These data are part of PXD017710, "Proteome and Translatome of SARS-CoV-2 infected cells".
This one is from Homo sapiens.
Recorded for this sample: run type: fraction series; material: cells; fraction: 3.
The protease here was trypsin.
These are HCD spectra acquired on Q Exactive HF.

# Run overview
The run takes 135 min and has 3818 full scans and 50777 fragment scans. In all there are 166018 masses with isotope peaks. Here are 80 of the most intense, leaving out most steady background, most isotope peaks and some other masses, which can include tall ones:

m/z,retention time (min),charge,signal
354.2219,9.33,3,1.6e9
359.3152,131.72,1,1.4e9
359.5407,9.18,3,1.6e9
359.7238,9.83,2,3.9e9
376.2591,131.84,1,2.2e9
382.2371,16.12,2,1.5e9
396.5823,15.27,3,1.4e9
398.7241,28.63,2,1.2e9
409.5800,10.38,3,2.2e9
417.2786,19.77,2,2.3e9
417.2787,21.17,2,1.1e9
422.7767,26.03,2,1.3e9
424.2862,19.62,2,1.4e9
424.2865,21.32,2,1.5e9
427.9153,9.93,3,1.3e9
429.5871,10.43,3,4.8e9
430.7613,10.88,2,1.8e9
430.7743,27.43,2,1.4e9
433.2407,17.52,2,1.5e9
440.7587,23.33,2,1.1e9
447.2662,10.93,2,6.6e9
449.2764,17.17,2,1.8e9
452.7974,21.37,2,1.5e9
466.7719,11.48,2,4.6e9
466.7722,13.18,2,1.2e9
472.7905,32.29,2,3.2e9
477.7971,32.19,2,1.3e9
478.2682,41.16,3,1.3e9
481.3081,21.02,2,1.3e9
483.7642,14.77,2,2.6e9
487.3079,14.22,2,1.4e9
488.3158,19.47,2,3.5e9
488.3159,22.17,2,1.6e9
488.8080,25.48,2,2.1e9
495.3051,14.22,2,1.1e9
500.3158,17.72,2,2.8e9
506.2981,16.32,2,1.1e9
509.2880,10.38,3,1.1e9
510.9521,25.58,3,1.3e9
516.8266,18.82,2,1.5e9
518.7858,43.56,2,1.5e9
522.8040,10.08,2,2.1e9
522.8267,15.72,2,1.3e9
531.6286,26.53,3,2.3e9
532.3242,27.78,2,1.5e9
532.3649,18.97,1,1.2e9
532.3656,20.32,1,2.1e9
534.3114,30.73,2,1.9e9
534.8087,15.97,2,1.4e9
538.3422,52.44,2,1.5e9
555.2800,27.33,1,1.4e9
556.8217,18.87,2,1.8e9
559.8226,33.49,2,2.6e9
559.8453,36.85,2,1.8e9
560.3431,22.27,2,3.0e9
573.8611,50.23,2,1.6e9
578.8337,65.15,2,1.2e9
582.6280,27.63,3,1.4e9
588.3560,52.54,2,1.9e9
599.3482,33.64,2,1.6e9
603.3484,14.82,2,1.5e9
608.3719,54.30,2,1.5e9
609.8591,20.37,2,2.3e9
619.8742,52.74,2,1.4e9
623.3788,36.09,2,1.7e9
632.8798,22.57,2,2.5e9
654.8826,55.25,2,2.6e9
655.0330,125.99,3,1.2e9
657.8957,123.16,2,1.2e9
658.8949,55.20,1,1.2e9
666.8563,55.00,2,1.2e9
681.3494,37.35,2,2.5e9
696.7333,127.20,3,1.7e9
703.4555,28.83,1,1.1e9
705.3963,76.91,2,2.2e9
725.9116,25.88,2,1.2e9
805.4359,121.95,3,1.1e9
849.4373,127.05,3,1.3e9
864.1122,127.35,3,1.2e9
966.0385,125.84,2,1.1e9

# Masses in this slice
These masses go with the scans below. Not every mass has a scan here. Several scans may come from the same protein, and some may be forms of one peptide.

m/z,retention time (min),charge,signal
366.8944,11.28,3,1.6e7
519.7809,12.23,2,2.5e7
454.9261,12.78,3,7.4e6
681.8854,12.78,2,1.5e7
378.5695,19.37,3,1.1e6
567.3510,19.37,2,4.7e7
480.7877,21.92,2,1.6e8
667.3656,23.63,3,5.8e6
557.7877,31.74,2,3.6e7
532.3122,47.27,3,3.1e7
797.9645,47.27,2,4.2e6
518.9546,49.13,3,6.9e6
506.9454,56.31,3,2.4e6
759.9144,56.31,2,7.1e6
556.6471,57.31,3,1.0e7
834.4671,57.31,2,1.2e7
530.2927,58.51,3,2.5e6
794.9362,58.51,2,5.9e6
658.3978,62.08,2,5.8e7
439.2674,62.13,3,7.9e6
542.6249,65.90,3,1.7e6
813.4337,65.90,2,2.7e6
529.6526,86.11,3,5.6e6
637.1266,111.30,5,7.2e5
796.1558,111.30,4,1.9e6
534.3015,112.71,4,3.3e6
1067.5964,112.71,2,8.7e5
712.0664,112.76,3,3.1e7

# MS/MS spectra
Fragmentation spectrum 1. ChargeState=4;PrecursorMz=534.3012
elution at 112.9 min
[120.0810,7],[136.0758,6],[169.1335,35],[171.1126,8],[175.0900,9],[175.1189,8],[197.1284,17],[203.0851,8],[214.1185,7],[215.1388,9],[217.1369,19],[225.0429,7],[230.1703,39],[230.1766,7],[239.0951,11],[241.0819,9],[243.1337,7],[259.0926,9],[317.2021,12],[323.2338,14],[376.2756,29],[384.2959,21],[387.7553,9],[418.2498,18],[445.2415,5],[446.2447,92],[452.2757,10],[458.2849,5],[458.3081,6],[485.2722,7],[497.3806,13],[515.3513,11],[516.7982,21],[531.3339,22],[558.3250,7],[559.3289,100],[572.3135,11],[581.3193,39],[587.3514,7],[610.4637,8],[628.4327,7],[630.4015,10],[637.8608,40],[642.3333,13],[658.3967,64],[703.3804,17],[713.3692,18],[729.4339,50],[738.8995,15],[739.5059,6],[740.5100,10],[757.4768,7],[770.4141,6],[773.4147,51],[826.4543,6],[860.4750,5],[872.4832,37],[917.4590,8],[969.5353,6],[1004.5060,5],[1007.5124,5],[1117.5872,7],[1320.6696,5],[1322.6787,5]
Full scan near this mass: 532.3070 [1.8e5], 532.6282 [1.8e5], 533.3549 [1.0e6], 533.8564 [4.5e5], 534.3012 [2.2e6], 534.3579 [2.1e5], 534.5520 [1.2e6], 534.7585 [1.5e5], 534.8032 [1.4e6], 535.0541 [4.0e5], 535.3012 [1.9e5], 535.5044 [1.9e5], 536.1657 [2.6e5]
Putative peptide: [TMT6plex]-SELVAMLEEEELRK[TMT6plex] (secure)
Fragment matches: internal-VA = 171.1126, internal-AM-CO = 175.0900, internal-AM = 203.0851, internal-EL-CO = 215.1388, whole tag = 230.1703, internal-EE-H2O = 241.0819, internal-EL = 243.1337, internal-EE = 259.0926, b1 = 317.2021, y3^2 = 323.2338, y1 = 376.2756, y4^2 = 387.7553, a2 = 418.2498, b2 = 446.2447, y5^2 = 452.2757, y2-NH3 = 515.3513, y6^2 = 516.7982, a3 = 531.3339, b3 = 559.3289, y7-H2O^2 = 572.3135, y7^2 = 581.3193, y3-NH3 = 628.4327, a4 = 630.4015, y8^2 = 637.8608, b4 = 658.3967, y9^2 = 703.3804, b5 = 729.4339, y10^2 = 738.8995, y4-NH3 = 757.4768, b6 = 860.4750

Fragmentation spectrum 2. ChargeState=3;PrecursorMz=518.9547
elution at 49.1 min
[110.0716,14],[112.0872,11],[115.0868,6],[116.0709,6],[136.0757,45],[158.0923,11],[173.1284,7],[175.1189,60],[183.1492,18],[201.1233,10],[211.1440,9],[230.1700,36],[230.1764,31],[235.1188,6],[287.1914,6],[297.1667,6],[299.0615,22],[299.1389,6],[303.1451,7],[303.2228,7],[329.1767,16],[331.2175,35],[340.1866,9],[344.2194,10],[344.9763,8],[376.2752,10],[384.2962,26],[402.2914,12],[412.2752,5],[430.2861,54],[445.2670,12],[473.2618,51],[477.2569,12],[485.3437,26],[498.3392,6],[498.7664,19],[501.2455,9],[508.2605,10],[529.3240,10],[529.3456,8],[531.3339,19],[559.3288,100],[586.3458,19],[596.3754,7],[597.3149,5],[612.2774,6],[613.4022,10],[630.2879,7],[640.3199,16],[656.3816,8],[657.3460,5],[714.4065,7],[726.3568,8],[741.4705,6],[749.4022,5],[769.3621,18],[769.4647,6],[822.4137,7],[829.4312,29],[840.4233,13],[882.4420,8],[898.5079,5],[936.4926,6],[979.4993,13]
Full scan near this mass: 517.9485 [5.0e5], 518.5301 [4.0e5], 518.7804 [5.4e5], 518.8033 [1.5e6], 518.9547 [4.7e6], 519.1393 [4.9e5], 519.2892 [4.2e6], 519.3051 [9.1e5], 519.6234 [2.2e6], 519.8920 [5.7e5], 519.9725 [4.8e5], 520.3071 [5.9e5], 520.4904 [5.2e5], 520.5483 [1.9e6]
Putative peptide: [TMT6plex]-TVEPLEYYRR (secure)
Fragment matches: imm(R-NH3) = 112.0872, imm(Y) = 136.0757, y1-NH3 = 158.0923, y1 = 175.1189, internal-PL-CO = 183.1492, internal-PL = 211.1440, whole tag = 230.1700, a1 = 303.2228, y4^2 = 329.1767, b1 = 331.2175, internal-EPL = 340.1866, a2 = 402.2914, b2-H2O = 412.2752, b2 = 430.2861, y3-NH3 = 477.2569, y7^2 = 498.7664, a3 = 531.3339, b3 = 559.3288, internal-EYYR = 612.2774, y4-NH3 = 640.3199, b4 = 656.3816, y4 = 657.3460, a5 = 741.4705, y5-NH3 = 769.3621, b5 = 769.4647, internal-PLEYYR = 822.4137, y6-NH3 = 882.4420, b6 = 898.5079, y7-NH3 = 979.4993

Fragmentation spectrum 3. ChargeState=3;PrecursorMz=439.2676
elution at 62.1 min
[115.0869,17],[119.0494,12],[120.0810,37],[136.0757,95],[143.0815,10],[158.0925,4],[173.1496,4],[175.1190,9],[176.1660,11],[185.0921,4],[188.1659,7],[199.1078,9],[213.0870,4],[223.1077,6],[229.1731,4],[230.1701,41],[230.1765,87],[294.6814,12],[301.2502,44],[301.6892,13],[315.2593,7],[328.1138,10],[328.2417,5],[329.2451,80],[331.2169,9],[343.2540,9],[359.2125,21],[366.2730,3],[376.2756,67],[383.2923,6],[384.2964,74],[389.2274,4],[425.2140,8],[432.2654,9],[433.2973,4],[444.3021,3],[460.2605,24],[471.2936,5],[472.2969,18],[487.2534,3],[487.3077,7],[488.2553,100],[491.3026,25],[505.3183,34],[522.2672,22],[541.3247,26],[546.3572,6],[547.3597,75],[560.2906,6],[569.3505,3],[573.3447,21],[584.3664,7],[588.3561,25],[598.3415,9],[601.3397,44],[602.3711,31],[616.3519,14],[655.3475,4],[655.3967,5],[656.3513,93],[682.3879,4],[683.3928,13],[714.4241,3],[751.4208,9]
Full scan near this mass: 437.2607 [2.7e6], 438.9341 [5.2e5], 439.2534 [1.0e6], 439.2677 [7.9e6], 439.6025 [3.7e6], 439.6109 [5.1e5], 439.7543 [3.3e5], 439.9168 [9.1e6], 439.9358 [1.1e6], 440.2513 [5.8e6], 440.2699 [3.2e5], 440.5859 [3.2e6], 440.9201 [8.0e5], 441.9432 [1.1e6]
Putative peptide: [TMT6plex]-EELIPEK[TMT6plex] (probable)
Fragment matches: whole tag = 230.1701, y3^2 = 301.6892, a1 = 331.2169, b1 = 359.2125, y1 = 376.2756, a2 = 460.2605, y2-H2O = 487.3077, b2 = 488.2553, y2 = 505.3183, a3 = 573.3447, y3-H2O = 584.3664, b3 = 601.3397, y3 = 602.3711, b4 = 714.4241
Probable second peptide in the scan: [TMT6plex]-IEPNLPSYR (3+), giving y1 = 175.1190, y3 = 425.2140, b2 = 472.2969, y4 = 522.2672, b3 = 569.3505, b4 = 683.3928

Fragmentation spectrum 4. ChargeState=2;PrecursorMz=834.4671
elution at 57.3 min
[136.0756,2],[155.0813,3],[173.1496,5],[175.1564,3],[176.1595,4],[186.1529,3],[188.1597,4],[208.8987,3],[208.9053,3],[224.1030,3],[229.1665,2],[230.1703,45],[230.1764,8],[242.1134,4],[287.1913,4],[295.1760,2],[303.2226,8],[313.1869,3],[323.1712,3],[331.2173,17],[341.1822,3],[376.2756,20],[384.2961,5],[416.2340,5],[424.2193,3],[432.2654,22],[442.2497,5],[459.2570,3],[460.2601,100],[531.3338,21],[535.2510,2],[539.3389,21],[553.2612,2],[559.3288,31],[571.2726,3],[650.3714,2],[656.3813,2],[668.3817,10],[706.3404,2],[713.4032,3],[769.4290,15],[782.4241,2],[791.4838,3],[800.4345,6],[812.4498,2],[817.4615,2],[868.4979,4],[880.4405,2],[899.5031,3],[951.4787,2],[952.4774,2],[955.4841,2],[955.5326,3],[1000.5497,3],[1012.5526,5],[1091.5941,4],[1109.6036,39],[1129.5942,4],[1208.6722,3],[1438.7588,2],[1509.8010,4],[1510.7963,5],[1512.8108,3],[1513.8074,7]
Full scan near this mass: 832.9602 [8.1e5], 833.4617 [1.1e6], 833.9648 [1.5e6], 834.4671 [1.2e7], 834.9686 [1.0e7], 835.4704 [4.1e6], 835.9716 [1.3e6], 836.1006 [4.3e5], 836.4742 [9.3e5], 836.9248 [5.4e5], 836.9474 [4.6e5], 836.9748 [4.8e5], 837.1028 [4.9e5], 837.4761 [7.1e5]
Putative peptide: [TMT6plex]-TEVPGSVTEYK[TMT6plex] (secure)
Fragment matches: imm(Y) = 136.0756, internal-PG = 155.0813, internal-PGS-H2O = 224.1030, whole tag = 230.1703, internal-PGS = 242.1134, a1 = 303.2226, b1 = 331.2173, internal-VPGS = 341.1822, y1 = 376.2756, a2 = 432.2654, b2-H2O = 442.2497, b2 = 460.2601, a3 = 531.3338, y2 = 539.3389, b3 = 559.3288, internal-PGSVTE = 571.2726, y3-H2O = 650.3714, b4 = 656.3813, y3 = 668.3817, b5 = 713.4032, y4 = 769.4290, b6-H2O = 782.4241, b6 = 800.4345, y5 = 868.4979, b7 = 899.5031, y6 = 955.5326, b8 = 1000.5497, y7 = 1012.5526, y8-H2O = 1091.5941, y8 = 1109.6036, b9 = 1129.5942, y9 = 1208.6722

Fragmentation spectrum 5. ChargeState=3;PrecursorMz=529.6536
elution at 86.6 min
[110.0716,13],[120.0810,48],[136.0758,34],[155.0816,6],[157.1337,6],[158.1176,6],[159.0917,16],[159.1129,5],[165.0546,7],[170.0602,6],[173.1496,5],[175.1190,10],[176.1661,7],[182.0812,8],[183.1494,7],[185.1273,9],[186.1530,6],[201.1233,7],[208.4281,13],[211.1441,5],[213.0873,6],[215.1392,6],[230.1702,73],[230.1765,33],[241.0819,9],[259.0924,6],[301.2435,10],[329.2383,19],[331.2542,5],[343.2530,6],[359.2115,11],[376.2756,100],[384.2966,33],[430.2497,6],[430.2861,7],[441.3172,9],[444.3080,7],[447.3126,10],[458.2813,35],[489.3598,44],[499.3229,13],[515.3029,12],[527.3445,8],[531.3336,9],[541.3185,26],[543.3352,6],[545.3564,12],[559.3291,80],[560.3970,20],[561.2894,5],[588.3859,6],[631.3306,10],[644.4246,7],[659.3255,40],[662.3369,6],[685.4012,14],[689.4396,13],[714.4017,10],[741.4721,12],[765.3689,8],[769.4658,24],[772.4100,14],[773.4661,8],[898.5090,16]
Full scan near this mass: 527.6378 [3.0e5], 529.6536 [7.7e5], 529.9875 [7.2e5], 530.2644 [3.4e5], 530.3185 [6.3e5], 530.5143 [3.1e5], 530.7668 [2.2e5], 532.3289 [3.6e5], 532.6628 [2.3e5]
Putative peptide: [TMT6plex]-VETPLEEAIK[TMT6plex] (secure)
Fragment matches: whole tag = 230.1702, a1 = 301.2435, b1 = 329.2383, y1 = 376.2756, a2 = 430.2861, b2 = 458.2813, y2 = 489.3598, a3 = 531.3336, b3-H2O = 541.3185, b3 = 559.3291, y3 = 560.3970, y4 = 689.4396, a5 = 741.4721, b5 = 769.4658, b6 = 898.5090

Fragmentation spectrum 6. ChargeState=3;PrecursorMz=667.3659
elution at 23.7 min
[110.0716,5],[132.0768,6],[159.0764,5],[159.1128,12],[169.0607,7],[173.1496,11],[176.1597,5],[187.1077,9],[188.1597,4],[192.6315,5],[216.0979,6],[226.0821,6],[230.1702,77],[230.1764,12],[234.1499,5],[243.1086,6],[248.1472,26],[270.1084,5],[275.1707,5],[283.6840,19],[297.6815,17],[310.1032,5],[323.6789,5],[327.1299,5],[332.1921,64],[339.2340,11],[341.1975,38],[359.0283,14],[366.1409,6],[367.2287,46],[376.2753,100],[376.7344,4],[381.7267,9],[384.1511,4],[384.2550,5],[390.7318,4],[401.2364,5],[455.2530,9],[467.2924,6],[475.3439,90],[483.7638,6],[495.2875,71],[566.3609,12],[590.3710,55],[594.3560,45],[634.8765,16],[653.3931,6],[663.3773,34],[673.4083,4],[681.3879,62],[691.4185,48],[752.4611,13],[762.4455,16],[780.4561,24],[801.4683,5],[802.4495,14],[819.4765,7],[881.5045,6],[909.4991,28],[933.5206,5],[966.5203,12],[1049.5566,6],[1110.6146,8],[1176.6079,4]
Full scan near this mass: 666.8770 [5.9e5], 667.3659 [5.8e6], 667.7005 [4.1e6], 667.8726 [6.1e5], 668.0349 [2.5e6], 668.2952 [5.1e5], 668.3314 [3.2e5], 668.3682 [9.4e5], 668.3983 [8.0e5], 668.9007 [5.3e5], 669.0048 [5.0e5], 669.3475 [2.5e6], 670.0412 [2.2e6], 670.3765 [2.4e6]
Putative peptide: [TMT6plex]-HQVSVEGTNQTDVK[TMT6plex] (secure)
Fragment matches: imm(H) = 110.0716, internal-GT = 159.0764, internal-VS-CO = 159.1128, internal-VS = 187.1077, internal-TN = 216.0979, whole tag = 230.1702, internal-NQ = 243.1086, b2^2 = 248.1472, b3^2 = 297.6815, b4-H2O^2 = 332.1921, a1 = 339.2340, b4^2 = 341.1975, b1 = 367.2287, y1 = 376.2753, b5-H2O^2 = 381.7267, b5^2 = 390.7318, y5-H2O^2 = 401.2364, b6^2 = 455.2530, a2 = 467.2924, y2 = 475.3439, b7^2 = 483.7638, b2 = 495.2875, a3 = 566.3609, y3 = 590.3710, b3 = 594.3560, a4 = 653.3931, b4-H2O = 663.3773, y4-H2O = 673.4083, b4 = 681.3879, y4 = 691.4185, a5 = 752.4611, b5-H2O = 762.4455, b5 = 780.4561, y5-H2O = 801.4683, y5-NH3 = 802.4495, y5 = 819.4765, a6 = 881.5045, b6 = 909.4991, y6 = 933.5206, b7 = 966.5203, b8-H2O = 1049.5566

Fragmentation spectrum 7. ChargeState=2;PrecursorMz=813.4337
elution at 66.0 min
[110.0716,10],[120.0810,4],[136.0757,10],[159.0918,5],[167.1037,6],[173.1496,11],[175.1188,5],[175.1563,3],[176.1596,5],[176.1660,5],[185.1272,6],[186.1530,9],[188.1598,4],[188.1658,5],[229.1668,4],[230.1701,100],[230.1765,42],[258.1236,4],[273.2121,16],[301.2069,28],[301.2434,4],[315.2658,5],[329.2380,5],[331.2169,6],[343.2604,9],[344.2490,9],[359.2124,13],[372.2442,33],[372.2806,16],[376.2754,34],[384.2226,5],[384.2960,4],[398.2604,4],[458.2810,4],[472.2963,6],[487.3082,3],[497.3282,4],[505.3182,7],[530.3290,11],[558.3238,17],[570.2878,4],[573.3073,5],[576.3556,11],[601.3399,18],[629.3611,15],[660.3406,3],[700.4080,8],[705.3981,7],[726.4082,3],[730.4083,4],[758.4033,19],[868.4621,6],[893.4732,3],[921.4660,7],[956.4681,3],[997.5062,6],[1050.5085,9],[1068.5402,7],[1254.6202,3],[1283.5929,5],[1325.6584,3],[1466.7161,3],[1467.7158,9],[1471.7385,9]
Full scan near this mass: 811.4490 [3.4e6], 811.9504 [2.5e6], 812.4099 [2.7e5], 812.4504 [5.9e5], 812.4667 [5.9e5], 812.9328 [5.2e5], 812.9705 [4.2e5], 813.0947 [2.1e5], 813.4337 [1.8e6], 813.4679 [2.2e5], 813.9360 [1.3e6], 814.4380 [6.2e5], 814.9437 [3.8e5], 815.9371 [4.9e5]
Putative peptide: [TMT6plex]-AAWAEYEAEK[TMT6plex] (secure)
Fragment matches: imm(Y) = 136.0757, imm(W) = 159.0918, whole tag = 230.1701, internal-AW = 258.1236, a1 = 273.2121, b1 = 301.2069, a2 = 344.2490, b2 = 372.2442, y1 = 376.2754, y2-H2O = 487.3082, y2 = 505.3182, a3 = 530.3290, b3 = 558.3238, y3 = 576.3556, b4 = 629.3611, y4 = 705.3981, a5 = 730.4083, b5 = 758.4033, y5 = 868.4621, a6 = 893.4732, b6 = 921.4660, y6 = 997.5062, b7 = 1050.5085, y7 = 1068.5402, y8 = 1254.6202, y9 = 1325.6584

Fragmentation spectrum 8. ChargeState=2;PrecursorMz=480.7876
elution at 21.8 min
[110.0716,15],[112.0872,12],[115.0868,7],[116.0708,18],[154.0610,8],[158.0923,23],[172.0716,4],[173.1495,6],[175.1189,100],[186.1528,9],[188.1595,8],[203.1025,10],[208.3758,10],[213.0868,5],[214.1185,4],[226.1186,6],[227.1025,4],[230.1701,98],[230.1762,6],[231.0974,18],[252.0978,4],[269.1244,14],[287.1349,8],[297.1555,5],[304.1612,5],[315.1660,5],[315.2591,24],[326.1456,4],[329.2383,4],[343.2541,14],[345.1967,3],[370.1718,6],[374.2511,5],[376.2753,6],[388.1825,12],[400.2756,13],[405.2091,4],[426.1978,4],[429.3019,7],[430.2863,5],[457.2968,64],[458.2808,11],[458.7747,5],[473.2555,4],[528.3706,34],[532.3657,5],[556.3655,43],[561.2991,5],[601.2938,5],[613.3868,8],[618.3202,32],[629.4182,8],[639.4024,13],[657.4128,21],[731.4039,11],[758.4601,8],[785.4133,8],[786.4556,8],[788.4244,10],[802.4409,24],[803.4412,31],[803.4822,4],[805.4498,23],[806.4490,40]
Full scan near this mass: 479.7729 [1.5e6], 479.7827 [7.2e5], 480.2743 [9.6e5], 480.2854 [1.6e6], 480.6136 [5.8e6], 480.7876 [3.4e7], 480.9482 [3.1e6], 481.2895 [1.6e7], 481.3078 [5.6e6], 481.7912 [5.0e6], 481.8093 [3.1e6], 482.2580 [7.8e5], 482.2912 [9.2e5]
Putative peptide: [TMT6plex]-IGGVTER (secure)
Fragment matches: imm(R-NH3) = 112.0872, y1-NH3 = 158.0923, y1 = 175.1189, internal-TE-CO = 203.1025, internal-TE-H2O = 213.0868, internal-GGV = 214.1185, whole tag = 230.1701, internal-TE = 231.0974, y2-NH3 = 287.1349, y2 = 304.1612, internal-GGVT = 315.1660, a1 = 315.2591, b1 = 343.2541, y3-NH3 = 388.1825, b2 = 400.2756, y3 = 405.2091, a3 = 429.3019, b3 = 457.2968, a4 = 528.3706, b4 = 556.3655, y5 = 561.2991, y6-NH3 = 601.2938, y6 = 618.3202, a5 = 629.4182, b5-H2O = 639.4024, b5 = 657.4128, a6 = 758.4601, b6 = 786.4556

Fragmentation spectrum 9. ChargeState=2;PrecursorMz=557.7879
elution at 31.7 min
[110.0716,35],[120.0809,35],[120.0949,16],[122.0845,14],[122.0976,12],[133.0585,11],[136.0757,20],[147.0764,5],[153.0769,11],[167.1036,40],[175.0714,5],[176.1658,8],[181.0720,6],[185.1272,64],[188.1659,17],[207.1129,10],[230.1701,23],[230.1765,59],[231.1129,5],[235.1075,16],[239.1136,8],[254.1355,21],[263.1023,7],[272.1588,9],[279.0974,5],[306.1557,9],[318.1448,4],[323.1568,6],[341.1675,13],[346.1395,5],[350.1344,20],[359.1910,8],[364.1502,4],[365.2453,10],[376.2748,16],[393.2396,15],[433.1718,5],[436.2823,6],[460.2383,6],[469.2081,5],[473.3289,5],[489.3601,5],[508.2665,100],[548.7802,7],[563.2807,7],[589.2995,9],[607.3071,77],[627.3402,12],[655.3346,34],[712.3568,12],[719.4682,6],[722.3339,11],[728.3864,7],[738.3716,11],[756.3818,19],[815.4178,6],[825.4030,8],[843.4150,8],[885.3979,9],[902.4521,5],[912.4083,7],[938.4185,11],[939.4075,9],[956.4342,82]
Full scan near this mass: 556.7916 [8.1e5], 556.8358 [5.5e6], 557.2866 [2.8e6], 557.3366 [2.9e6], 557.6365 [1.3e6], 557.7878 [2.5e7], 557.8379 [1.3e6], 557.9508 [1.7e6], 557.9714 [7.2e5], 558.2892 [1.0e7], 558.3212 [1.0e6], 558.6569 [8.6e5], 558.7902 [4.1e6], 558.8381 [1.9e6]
Putative peptide: unassigned

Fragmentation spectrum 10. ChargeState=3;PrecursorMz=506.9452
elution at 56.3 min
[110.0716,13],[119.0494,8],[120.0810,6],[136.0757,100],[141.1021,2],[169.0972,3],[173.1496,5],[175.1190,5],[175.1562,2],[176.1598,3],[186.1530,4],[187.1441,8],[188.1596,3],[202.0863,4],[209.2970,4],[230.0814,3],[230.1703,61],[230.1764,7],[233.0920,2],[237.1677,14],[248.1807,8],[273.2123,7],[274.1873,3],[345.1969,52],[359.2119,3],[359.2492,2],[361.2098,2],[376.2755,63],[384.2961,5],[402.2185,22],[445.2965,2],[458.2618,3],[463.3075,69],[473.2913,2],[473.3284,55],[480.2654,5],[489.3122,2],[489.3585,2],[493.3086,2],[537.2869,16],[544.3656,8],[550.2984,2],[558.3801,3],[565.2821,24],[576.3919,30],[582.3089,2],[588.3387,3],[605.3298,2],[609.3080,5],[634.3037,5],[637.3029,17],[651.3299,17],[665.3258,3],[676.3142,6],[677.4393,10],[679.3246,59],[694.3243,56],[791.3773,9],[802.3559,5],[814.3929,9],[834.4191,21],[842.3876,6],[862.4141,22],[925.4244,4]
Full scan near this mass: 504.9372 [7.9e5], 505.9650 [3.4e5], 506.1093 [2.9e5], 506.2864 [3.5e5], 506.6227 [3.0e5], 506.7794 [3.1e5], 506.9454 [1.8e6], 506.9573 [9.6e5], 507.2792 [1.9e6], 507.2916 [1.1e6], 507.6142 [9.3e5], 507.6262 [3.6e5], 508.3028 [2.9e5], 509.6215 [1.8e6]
Putative peptide: [TMT6plex]-DGYNYTLSK[TMT6plex] (secure)
Fragment matches: imm(Y) = 136.0757, whole tag = 230.1703, b1 = 345.1969, y1-NH3 = 359.2492, y1 = 376.2755, b2 = 402.2185, y2-H2O = 445.2965, y2 = 463.3075, a3 = 537.2869, y7-H2O^2 = 550.2984, y3-H2O = 558.3801, b3 = 565.2821, y3 = 576.3919, a4 = 651.3299, y4 = 677.4393, b4 = 679.3246, a5 = 814.3929, b5 = 842.3876, b6-H2O = 925.4244

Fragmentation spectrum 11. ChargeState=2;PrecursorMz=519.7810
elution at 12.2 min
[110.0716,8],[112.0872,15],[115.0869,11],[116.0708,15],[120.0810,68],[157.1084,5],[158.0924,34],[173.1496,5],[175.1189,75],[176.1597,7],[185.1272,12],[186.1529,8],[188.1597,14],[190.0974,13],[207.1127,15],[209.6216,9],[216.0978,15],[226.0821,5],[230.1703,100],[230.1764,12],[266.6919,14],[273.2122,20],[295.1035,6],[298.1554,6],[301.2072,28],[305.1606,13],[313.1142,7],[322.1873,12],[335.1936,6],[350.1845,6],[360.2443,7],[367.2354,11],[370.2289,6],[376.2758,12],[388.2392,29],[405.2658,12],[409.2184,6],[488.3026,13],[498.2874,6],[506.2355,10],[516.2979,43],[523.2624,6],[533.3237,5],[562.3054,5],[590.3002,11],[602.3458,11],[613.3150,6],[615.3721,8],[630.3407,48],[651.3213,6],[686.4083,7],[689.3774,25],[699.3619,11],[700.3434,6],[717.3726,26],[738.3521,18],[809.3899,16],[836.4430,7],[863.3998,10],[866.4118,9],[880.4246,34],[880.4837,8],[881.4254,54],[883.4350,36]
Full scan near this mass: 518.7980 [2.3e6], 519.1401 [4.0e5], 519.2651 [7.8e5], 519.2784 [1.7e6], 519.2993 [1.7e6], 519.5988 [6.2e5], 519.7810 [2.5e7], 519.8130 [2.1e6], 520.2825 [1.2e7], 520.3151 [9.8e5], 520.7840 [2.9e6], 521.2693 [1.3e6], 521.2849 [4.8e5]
Putative peptide: [TMT6plex]-ASQNSFR (secure)
Fragment matches: imm(R-NH3) = 112.0872, imm(F) = 120.0810, y1-H2O = 157.1084, y1-NH3 = 158.0924, y1 = 175.1189, internal-SQ = 216.0978, whole tag = 230.1703, a1 = 273.2122, b1 = 301.2072, y2-NH3 = 305.1606, y2 = 322.1873, a2 = 360.2443, b2-H2O = 370.2289, b2 = 388.2392, y3 = 409.2184, a3 = 488.3026, b3-H2O = 498.2874, y4-NH3 = 506.2355, b3 = 516.2979, y4 = 523.2624, a4 = 602.3458, b4-NH3 = 613.3150, b4 = 630.3407, y5 = 651.3213, a5 = 689.3774, b5-H2O = 699.3619, b5-NH3 = 700.3434, b5 = 717.3726, y6 = 738.3521

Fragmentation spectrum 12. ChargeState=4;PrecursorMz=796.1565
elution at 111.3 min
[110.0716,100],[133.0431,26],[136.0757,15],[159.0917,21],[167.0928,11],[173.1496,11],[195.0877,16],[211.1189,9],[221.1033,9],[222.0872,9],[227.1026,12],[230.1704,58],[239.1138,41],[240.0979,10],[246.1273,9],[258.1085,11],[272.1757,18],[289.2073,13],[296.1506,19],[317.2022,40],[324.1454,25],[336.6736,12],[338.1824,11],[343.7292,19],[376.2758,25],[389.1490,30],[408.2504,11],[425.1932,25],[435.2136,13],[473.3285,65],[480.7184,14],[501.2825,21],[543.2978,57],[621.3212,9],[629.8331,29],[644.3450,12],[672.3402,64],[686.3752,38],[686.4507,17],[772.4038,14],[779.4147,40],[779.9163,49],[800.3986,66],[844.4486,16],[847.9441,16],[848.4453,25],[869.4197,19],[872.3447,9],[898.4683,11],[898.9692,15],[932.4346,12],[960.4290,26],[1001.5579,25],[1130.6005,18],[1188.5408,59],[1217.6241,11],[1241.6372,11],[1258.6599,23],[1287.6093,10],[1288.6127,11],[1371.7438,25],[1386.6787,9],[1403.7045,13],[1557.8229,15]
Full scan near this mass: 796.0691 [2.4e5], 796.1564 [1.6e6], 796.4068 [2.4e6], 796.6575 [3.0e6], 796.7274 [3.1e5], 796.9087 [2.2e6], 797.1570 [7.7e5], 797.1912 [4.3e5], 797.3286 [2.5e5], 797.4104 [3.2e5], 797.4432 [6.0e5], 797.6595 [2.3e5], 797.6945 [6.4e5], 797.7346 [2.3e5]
Putative peptide: [TMT6plex]-SPEEQC[Carbamidomethyl]LDVVTHWIQEGEEGRPK[TMT6plex] (secure)
Fragment matches: imm(H) = 110.0716, imm(C(cam)) = 133.0431, imm(W) = 159.0917, internal-TH-CO = 211.1189, internal-TH-H2O = 221.1033, internal-PE = 227.1026, whole tag = 230.1704, internal-TH = 239.1138, internal-EQ-H2O = 240.0979, internal-EQ = 258.1085, a1 = 289.2073, internal-HW-CO = 296.1506, b1 = 317.2022, internal-HW = 324.1454, internal-VTH = 338.1824, y4^2 = 343.7292, y1 = 376.2758, internal-C[Carbamidomethyl]LD = 389.1490, y5^2 = 408.2504, internal-THW = 425.1932, y2 = 473.3285, y7^2 = 501.2825, b3 = 543.2978, y9-NH3^2 = 621.3212, y9^2 = 629.8331, a4 = 644.3450, b4 = 672.3402, y10^2 = 686.3752, y4 = 686.4507, a5 = 772.4038, y11^2 = 779.4147, y11^2 iso1 = 779.9163, b5 = 800.3986, y12^2 = 847.9441, y12^2 iso1 = 848.4453, y13^2 = 898.4683, y13^2 iso1 = 898.9692, a6 = 932.4346, b6 = 960.4290, y7 = 1001.5579, y8 = 1130.6005, b8 = 1188.5408, y9-NH3 = 1241.6372, y9 = 1258.6599, b9 = 1287.6093, b9 iso1 = 1288.6127, y10 = 1371.7438, b10 = 1386.6787, y11 = 1557.8229

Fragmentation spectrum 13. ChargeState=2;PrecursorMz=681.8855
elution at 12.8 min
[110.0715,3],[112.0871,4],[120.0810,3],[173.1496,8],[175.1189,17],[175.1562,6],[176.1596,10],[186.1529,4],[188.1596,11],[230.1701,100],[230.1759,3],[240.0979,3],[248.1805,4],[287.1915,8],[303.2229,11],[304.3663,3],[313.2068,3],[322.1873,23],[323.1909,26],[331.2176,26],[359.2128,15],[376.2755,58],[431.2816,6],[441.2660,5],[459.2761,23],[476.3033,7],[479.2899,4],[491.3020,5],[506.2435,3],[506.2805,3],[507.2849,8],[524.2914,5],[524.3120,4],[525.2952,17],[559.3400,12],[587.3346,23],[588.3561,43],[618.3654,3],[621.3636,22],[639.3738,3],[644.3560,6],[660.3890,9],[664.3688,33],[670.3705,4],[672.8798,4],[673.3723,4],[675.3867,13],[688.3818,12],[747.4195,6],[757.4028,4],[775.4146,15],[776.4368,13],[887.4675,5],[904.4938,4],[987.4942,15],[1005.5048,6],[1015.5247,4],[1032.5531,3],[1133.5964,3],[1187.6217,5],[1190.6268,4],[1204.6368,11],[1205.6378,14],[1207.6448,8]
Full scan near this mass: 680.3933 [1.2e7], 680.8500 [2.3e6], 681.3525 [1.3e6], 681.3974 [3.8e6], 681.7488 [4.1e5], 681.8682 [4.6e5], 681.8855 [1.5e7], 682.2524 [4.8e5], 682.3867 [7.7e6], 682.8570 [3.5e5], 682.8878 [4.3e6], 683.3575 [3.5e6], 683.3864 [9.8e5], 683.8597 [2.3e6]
Putative peptide: [TMT6plex]-TQQTSPDK[TMT6plex] (secure)
Fragment matches: whole tag = 230.1701, a1 = 303.2229, b1 = 331.2176, y1 = 376.2755, a2 = 431.2816, b2-H2O = 441.2660, b2 = 459.2761, y2 = 491.3020, a3 = 559.3400, b3 = 587.3346, y3 = 588.3561, a4 = 660.3890, b4-H2O = 670.3705, parent-H2O^2 = 672.8798, parent-NH3^2 = 673.3723, y4 = 675.3867, b4 = 688.3818, a5 = 747.4195, b5-H2O = 757.4028, b5 = 775.4146, y5 = 776.4368, y6-NH3 = 887.4675, y6 = 904.4938, b7 = 987.4942, y7-NH3 = 1015.5247, y7 = 1032.5531

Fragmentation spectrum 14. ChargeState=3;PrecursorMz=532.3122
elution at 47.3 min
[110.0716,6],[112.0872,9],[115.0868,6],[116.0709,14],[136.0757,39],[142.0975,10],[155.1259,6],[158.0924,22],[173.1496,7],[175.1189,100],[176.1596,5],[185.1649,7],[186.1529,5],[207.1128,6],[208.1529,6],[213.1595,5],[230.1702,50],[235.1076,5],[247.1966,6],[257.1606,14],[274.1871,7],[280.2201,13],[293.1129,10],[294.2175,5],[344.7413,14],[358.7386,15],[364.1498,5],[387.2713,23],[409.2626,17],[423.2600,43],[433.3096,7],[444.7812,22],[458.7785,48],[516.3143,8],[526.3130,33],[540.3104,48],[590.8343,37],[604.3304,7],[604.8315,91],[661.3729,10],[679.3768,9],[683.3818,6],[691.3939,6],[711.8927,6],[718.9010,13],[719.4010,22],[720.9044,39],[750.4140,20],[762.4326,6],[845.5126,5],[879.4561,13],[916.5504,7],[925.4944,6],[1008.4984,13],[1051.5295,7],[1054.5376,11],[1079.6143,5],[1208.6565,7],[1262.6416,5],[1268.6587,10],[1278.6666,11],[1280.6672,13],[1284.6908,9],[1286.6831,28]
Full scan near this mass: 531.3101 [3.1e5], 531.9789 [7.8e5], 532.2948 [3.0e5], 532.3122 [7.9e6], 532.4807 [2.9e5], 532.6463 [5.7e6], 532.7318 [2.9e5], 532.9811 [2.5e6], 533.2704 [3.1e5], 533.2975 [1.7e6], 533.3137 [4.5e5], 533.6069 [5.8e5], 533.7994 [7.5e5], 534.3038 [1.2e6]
Putative peptide: [TMT6plex]-K[TMT6plex]EEAYELVR (secure)
Fragment matches: imm(R-NH3) = 112.0872, imm(Y) = 136.0757, y1-NH3 = 158.0924, y1 = 175.1189, internal-LV-CO = 185.1649, internal-AY-CO = 207.1128, internal-LV = 213.1595, whole tag = 230.1702, internal-AY = 235.1076, y2-NH3 = 257.1606, y2 = 274.1871, internal-YE = 293.1129, b1^2 = 294.2175, b2^2 = 358.7386, internal-EAY = 364.1498, y3 = 387.2713, b3^2 = 423.2600, b4^2 = 458.7785, y4 = 516.3143, parent-H2O^3 = 526.3130, b5^2 = 540.3104, b6^2 = 604.8315, b7^2 = 661.3729, y5 = 679.3768, y6 = 750.4140, b3 = 845.5126, y7 = 879.4561, b4 = 916.5504, y8 = 1008.4984, b5 = 1079.6143, b6 = 1208.6565

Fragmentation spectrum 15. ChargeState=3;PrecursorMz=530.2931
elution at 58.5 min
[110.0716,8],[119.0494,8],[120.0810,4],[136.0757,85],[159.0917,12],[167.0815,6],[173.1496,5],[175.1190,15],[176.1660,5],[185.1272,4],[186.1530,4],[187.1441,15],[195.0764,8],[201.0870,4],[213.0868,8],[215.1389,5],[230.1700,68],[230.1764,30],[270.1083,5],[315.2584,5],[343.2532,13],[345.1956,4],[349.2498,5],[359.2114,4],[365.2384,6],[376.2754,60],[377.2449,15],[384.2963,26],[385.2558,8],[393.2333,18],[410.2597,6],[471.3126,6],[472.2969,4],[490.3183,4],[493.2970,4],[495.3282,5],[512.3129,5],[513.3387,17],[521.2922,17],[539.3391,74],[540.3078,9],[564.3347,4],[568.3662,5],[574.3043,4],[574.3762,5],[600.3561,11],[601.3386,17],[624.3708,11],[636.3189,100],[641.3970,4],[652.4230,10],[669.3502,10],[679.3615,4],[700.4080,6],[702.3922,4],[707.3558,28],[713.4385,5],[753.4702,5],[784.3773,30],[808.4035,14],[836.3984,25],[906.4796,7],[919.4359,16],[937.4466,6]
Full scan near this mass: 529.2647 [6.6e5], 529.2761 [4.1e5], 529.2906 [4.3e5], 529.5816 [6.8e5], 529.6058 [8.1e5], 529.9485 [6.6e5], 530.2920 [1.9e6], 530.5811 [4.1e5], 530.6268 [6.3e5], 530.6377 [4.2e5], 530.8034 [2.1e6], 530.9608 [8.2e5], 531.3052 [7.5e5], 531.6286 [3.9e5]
Putative peptide: [TMT6plex]-YQDAETLYK[TMT6plex] (secure)
Fragment matches: imm(Y) = 136.0757, internal-TL-CO = 187.1441, internal-AE = 201.0870, internal-TL = 215.1389, whole tag = 230.1700, a1 = 365.2384, y1 = 376.2754, b1 = 393.2333, a2 = 493.2970, b2 = 521.2922, y2 = 539.3391, b3 = 636.3189, y3 = 652.4230, a4 = 679.3615, b4 = 707.3558, y4 = 753.4702, a5 = 808.4035, b5 = 836.3984, b6-H2O = 919.4359, b6 = 937.4466

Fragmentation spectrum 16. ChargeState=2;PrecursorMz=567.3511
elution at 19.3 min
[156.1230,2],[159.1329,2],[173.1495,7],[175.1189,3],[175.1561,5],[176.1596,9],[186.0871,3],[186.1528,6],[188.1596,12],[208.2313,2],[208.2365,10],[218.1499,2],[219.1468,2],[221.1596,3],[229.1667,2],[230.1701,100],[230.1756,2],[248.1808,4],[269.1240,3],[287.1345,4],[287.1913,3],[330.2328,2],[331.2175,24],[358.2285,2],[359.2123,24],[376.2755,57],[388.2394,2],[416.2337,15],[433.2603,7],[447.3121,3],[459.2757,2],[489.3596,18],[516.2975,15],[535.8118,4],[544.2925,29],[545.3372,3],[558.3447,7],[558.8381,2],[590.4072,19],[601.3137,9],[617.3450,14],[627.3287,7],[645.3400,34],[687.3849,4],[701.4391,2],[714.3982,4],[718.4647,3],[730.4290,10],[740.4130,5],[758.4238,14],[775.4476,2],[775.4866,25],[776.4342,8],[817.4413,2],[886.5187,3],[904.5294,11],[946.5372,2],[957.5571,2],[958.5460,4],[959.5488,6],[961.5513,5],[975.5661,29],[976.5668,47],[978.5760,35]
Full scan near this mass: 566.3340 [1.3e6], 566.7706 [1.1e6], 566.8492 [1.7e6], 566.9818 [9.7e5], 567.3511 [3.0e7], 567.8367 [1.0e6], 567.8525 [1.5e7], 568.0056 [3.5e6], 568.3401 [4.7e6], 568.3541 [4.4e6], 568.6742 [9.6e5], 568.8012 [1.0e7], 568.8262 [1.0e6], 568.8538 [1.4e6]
Putative peptide: [TMT6plex]-GATVEAK[TMT6plex] (probable)
Fragment matches: whole tag = 230.1701, b1 = 287.1913, a2 = 330.2328, b2 = 358.2285, y1 = 376.2755, y2 = 447.3121, b3 = 459.2757, b4 = 558.3447, parent-NH3^2 = 558.8381, b5 = 687.3849, a6 = 730.4290, b6-H2O = 740.4130, b6 = 758.4238

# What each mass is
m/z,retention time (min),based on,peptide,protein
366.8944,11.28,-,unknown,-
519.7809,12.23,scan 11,[TMT6plex]-ASQNSFR,FH
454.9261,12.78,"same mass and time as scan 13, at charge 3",[TMT6plex]-TQQTSPDK[TMT6plex],NAA15
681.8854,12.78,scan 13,[TMT6plex]-TQQTSPDK[TMT6plex],NAA15
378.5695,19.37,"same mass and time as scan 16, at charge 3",[TMT6plex]-GATVEAK[TMT6plex],MDC1
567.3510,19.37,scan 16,[TMT6plex]-GATVEAK[TMT6plex],MDC1
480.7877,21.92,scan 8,[TMT6plex]-IGGVTER,FH
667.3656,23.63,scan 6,[TMT6plex]-HQVSVEGTNQTDVK[TMT6plex],MDC1
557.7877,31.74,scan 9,unknown,-
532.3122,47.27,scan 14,[TMT6plex]-K[TMT6plex]EEAYELVR,NAA15
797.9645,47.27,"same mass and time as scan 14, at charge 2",[TMT6plex]-K[TMT6plex]EEAYELVR,NAA15
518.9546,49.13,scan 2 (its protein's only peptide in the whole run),[TMT6plex]-TVEPLEYYRR,EXOSC8 (rests on one peptide)
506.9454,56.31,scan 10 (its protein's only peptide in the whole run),[TMT6plex]-DGYNYTLSK[TMT6plex],S100A11 (rests on one peptide)
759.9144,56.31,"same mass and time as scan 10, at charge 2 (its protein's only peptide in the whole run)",[TMT6plex]-DGYNYTLSK[TMT6plex],S100A11 (rests on one peptide)
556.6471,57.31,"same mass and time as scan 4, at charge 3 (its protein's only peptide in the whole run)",[TMT6plex]-TEVPGSVTEYK[TMT6plex],MPI (rests on one peptide)
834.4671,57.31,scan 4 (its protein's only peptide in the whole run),[TMT6plex]-TEVPGSVTEYK[TMT6plex],MPI (rests on one peptide)
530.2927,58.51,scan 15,[TMT6plex]-YQDAETLYK[TMT6plex],KLC2
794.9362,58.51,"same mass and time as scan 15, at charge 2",[TMT6plex]-YQDAETLYK[TMT6plex],KLC2
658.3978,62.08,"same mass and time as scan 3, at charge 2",[TMT6plex]-EELIPEK[TMT6plex],NAA15 (or a close relative)
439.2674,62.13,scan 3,[TMT6plex]-EELIPEK[TMT6plex],NAA15 (or a close relative)
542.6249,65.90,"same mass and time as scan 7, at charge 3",[TMT6plex]-AAWAEYEAEK[TMT6plex],ATRX
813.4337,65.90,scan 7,[TMT6plex]-AAWAEYEAEK[TMT6plex],ATRX
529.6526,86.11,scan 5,[TMT6plex]-VETPLEEAIK[TMT6plex],NAA15
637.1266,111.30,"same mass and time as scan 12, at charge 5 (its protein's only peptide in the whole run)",[TMT6plex]-SPEEQC[Carbamidomethyl]LDVVTHWIQEGEEGRPK[TMT6plex],PLAUR (rests on one peptide)
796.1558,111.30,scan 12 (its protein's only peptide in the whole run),[TMT6plex]-SPEEQC[Carbamidomethyl]LDVVTHWIQEGEEGRPK[TMT6plex],PLAUR (rests on one peptide)
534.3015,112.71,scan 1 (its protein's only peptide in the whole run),[TMT6plex]-SELVAMLEEEELRK[TMT6plex],ARL1 (rests on one peptide)
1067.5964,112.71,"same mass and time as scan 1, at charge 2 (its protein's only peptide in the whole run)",[TMT6plex]-SELVAMLEEEELRK[TMT6plex],ARL1 (rests on one peptide)
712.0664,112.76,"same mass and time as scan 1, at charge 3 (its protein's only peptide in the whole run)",[TMT6plex]-SELVAMLEEEELRK[TMT6plex],ARL1 (rests on one peptide)

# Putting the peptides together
- Scans 3, 5, 13 and 14: 4 peptides of N-alpha-acetyltransferase 15, NatA auxiliary subunit (NAA15, Q9BXJ9). These scans cover residues 62-70, 177-184, 640-646 and 650-659 of its 866 residues. 1 of the peptides could also come from a close relative.
- Scans 6 and 16: 2 peptides of Mediator of DNA damage checkpoint protein 1 (MDC1, Q14676). These scans cover residues 240-246 and 541-554 of its 2089 residues.
- Scans 8 and 11: 2 peptides of Fumarate hydratase, mitochondrial (FH, P07954). These scans cover residues 45-51 and 81-87 of its 510 residues.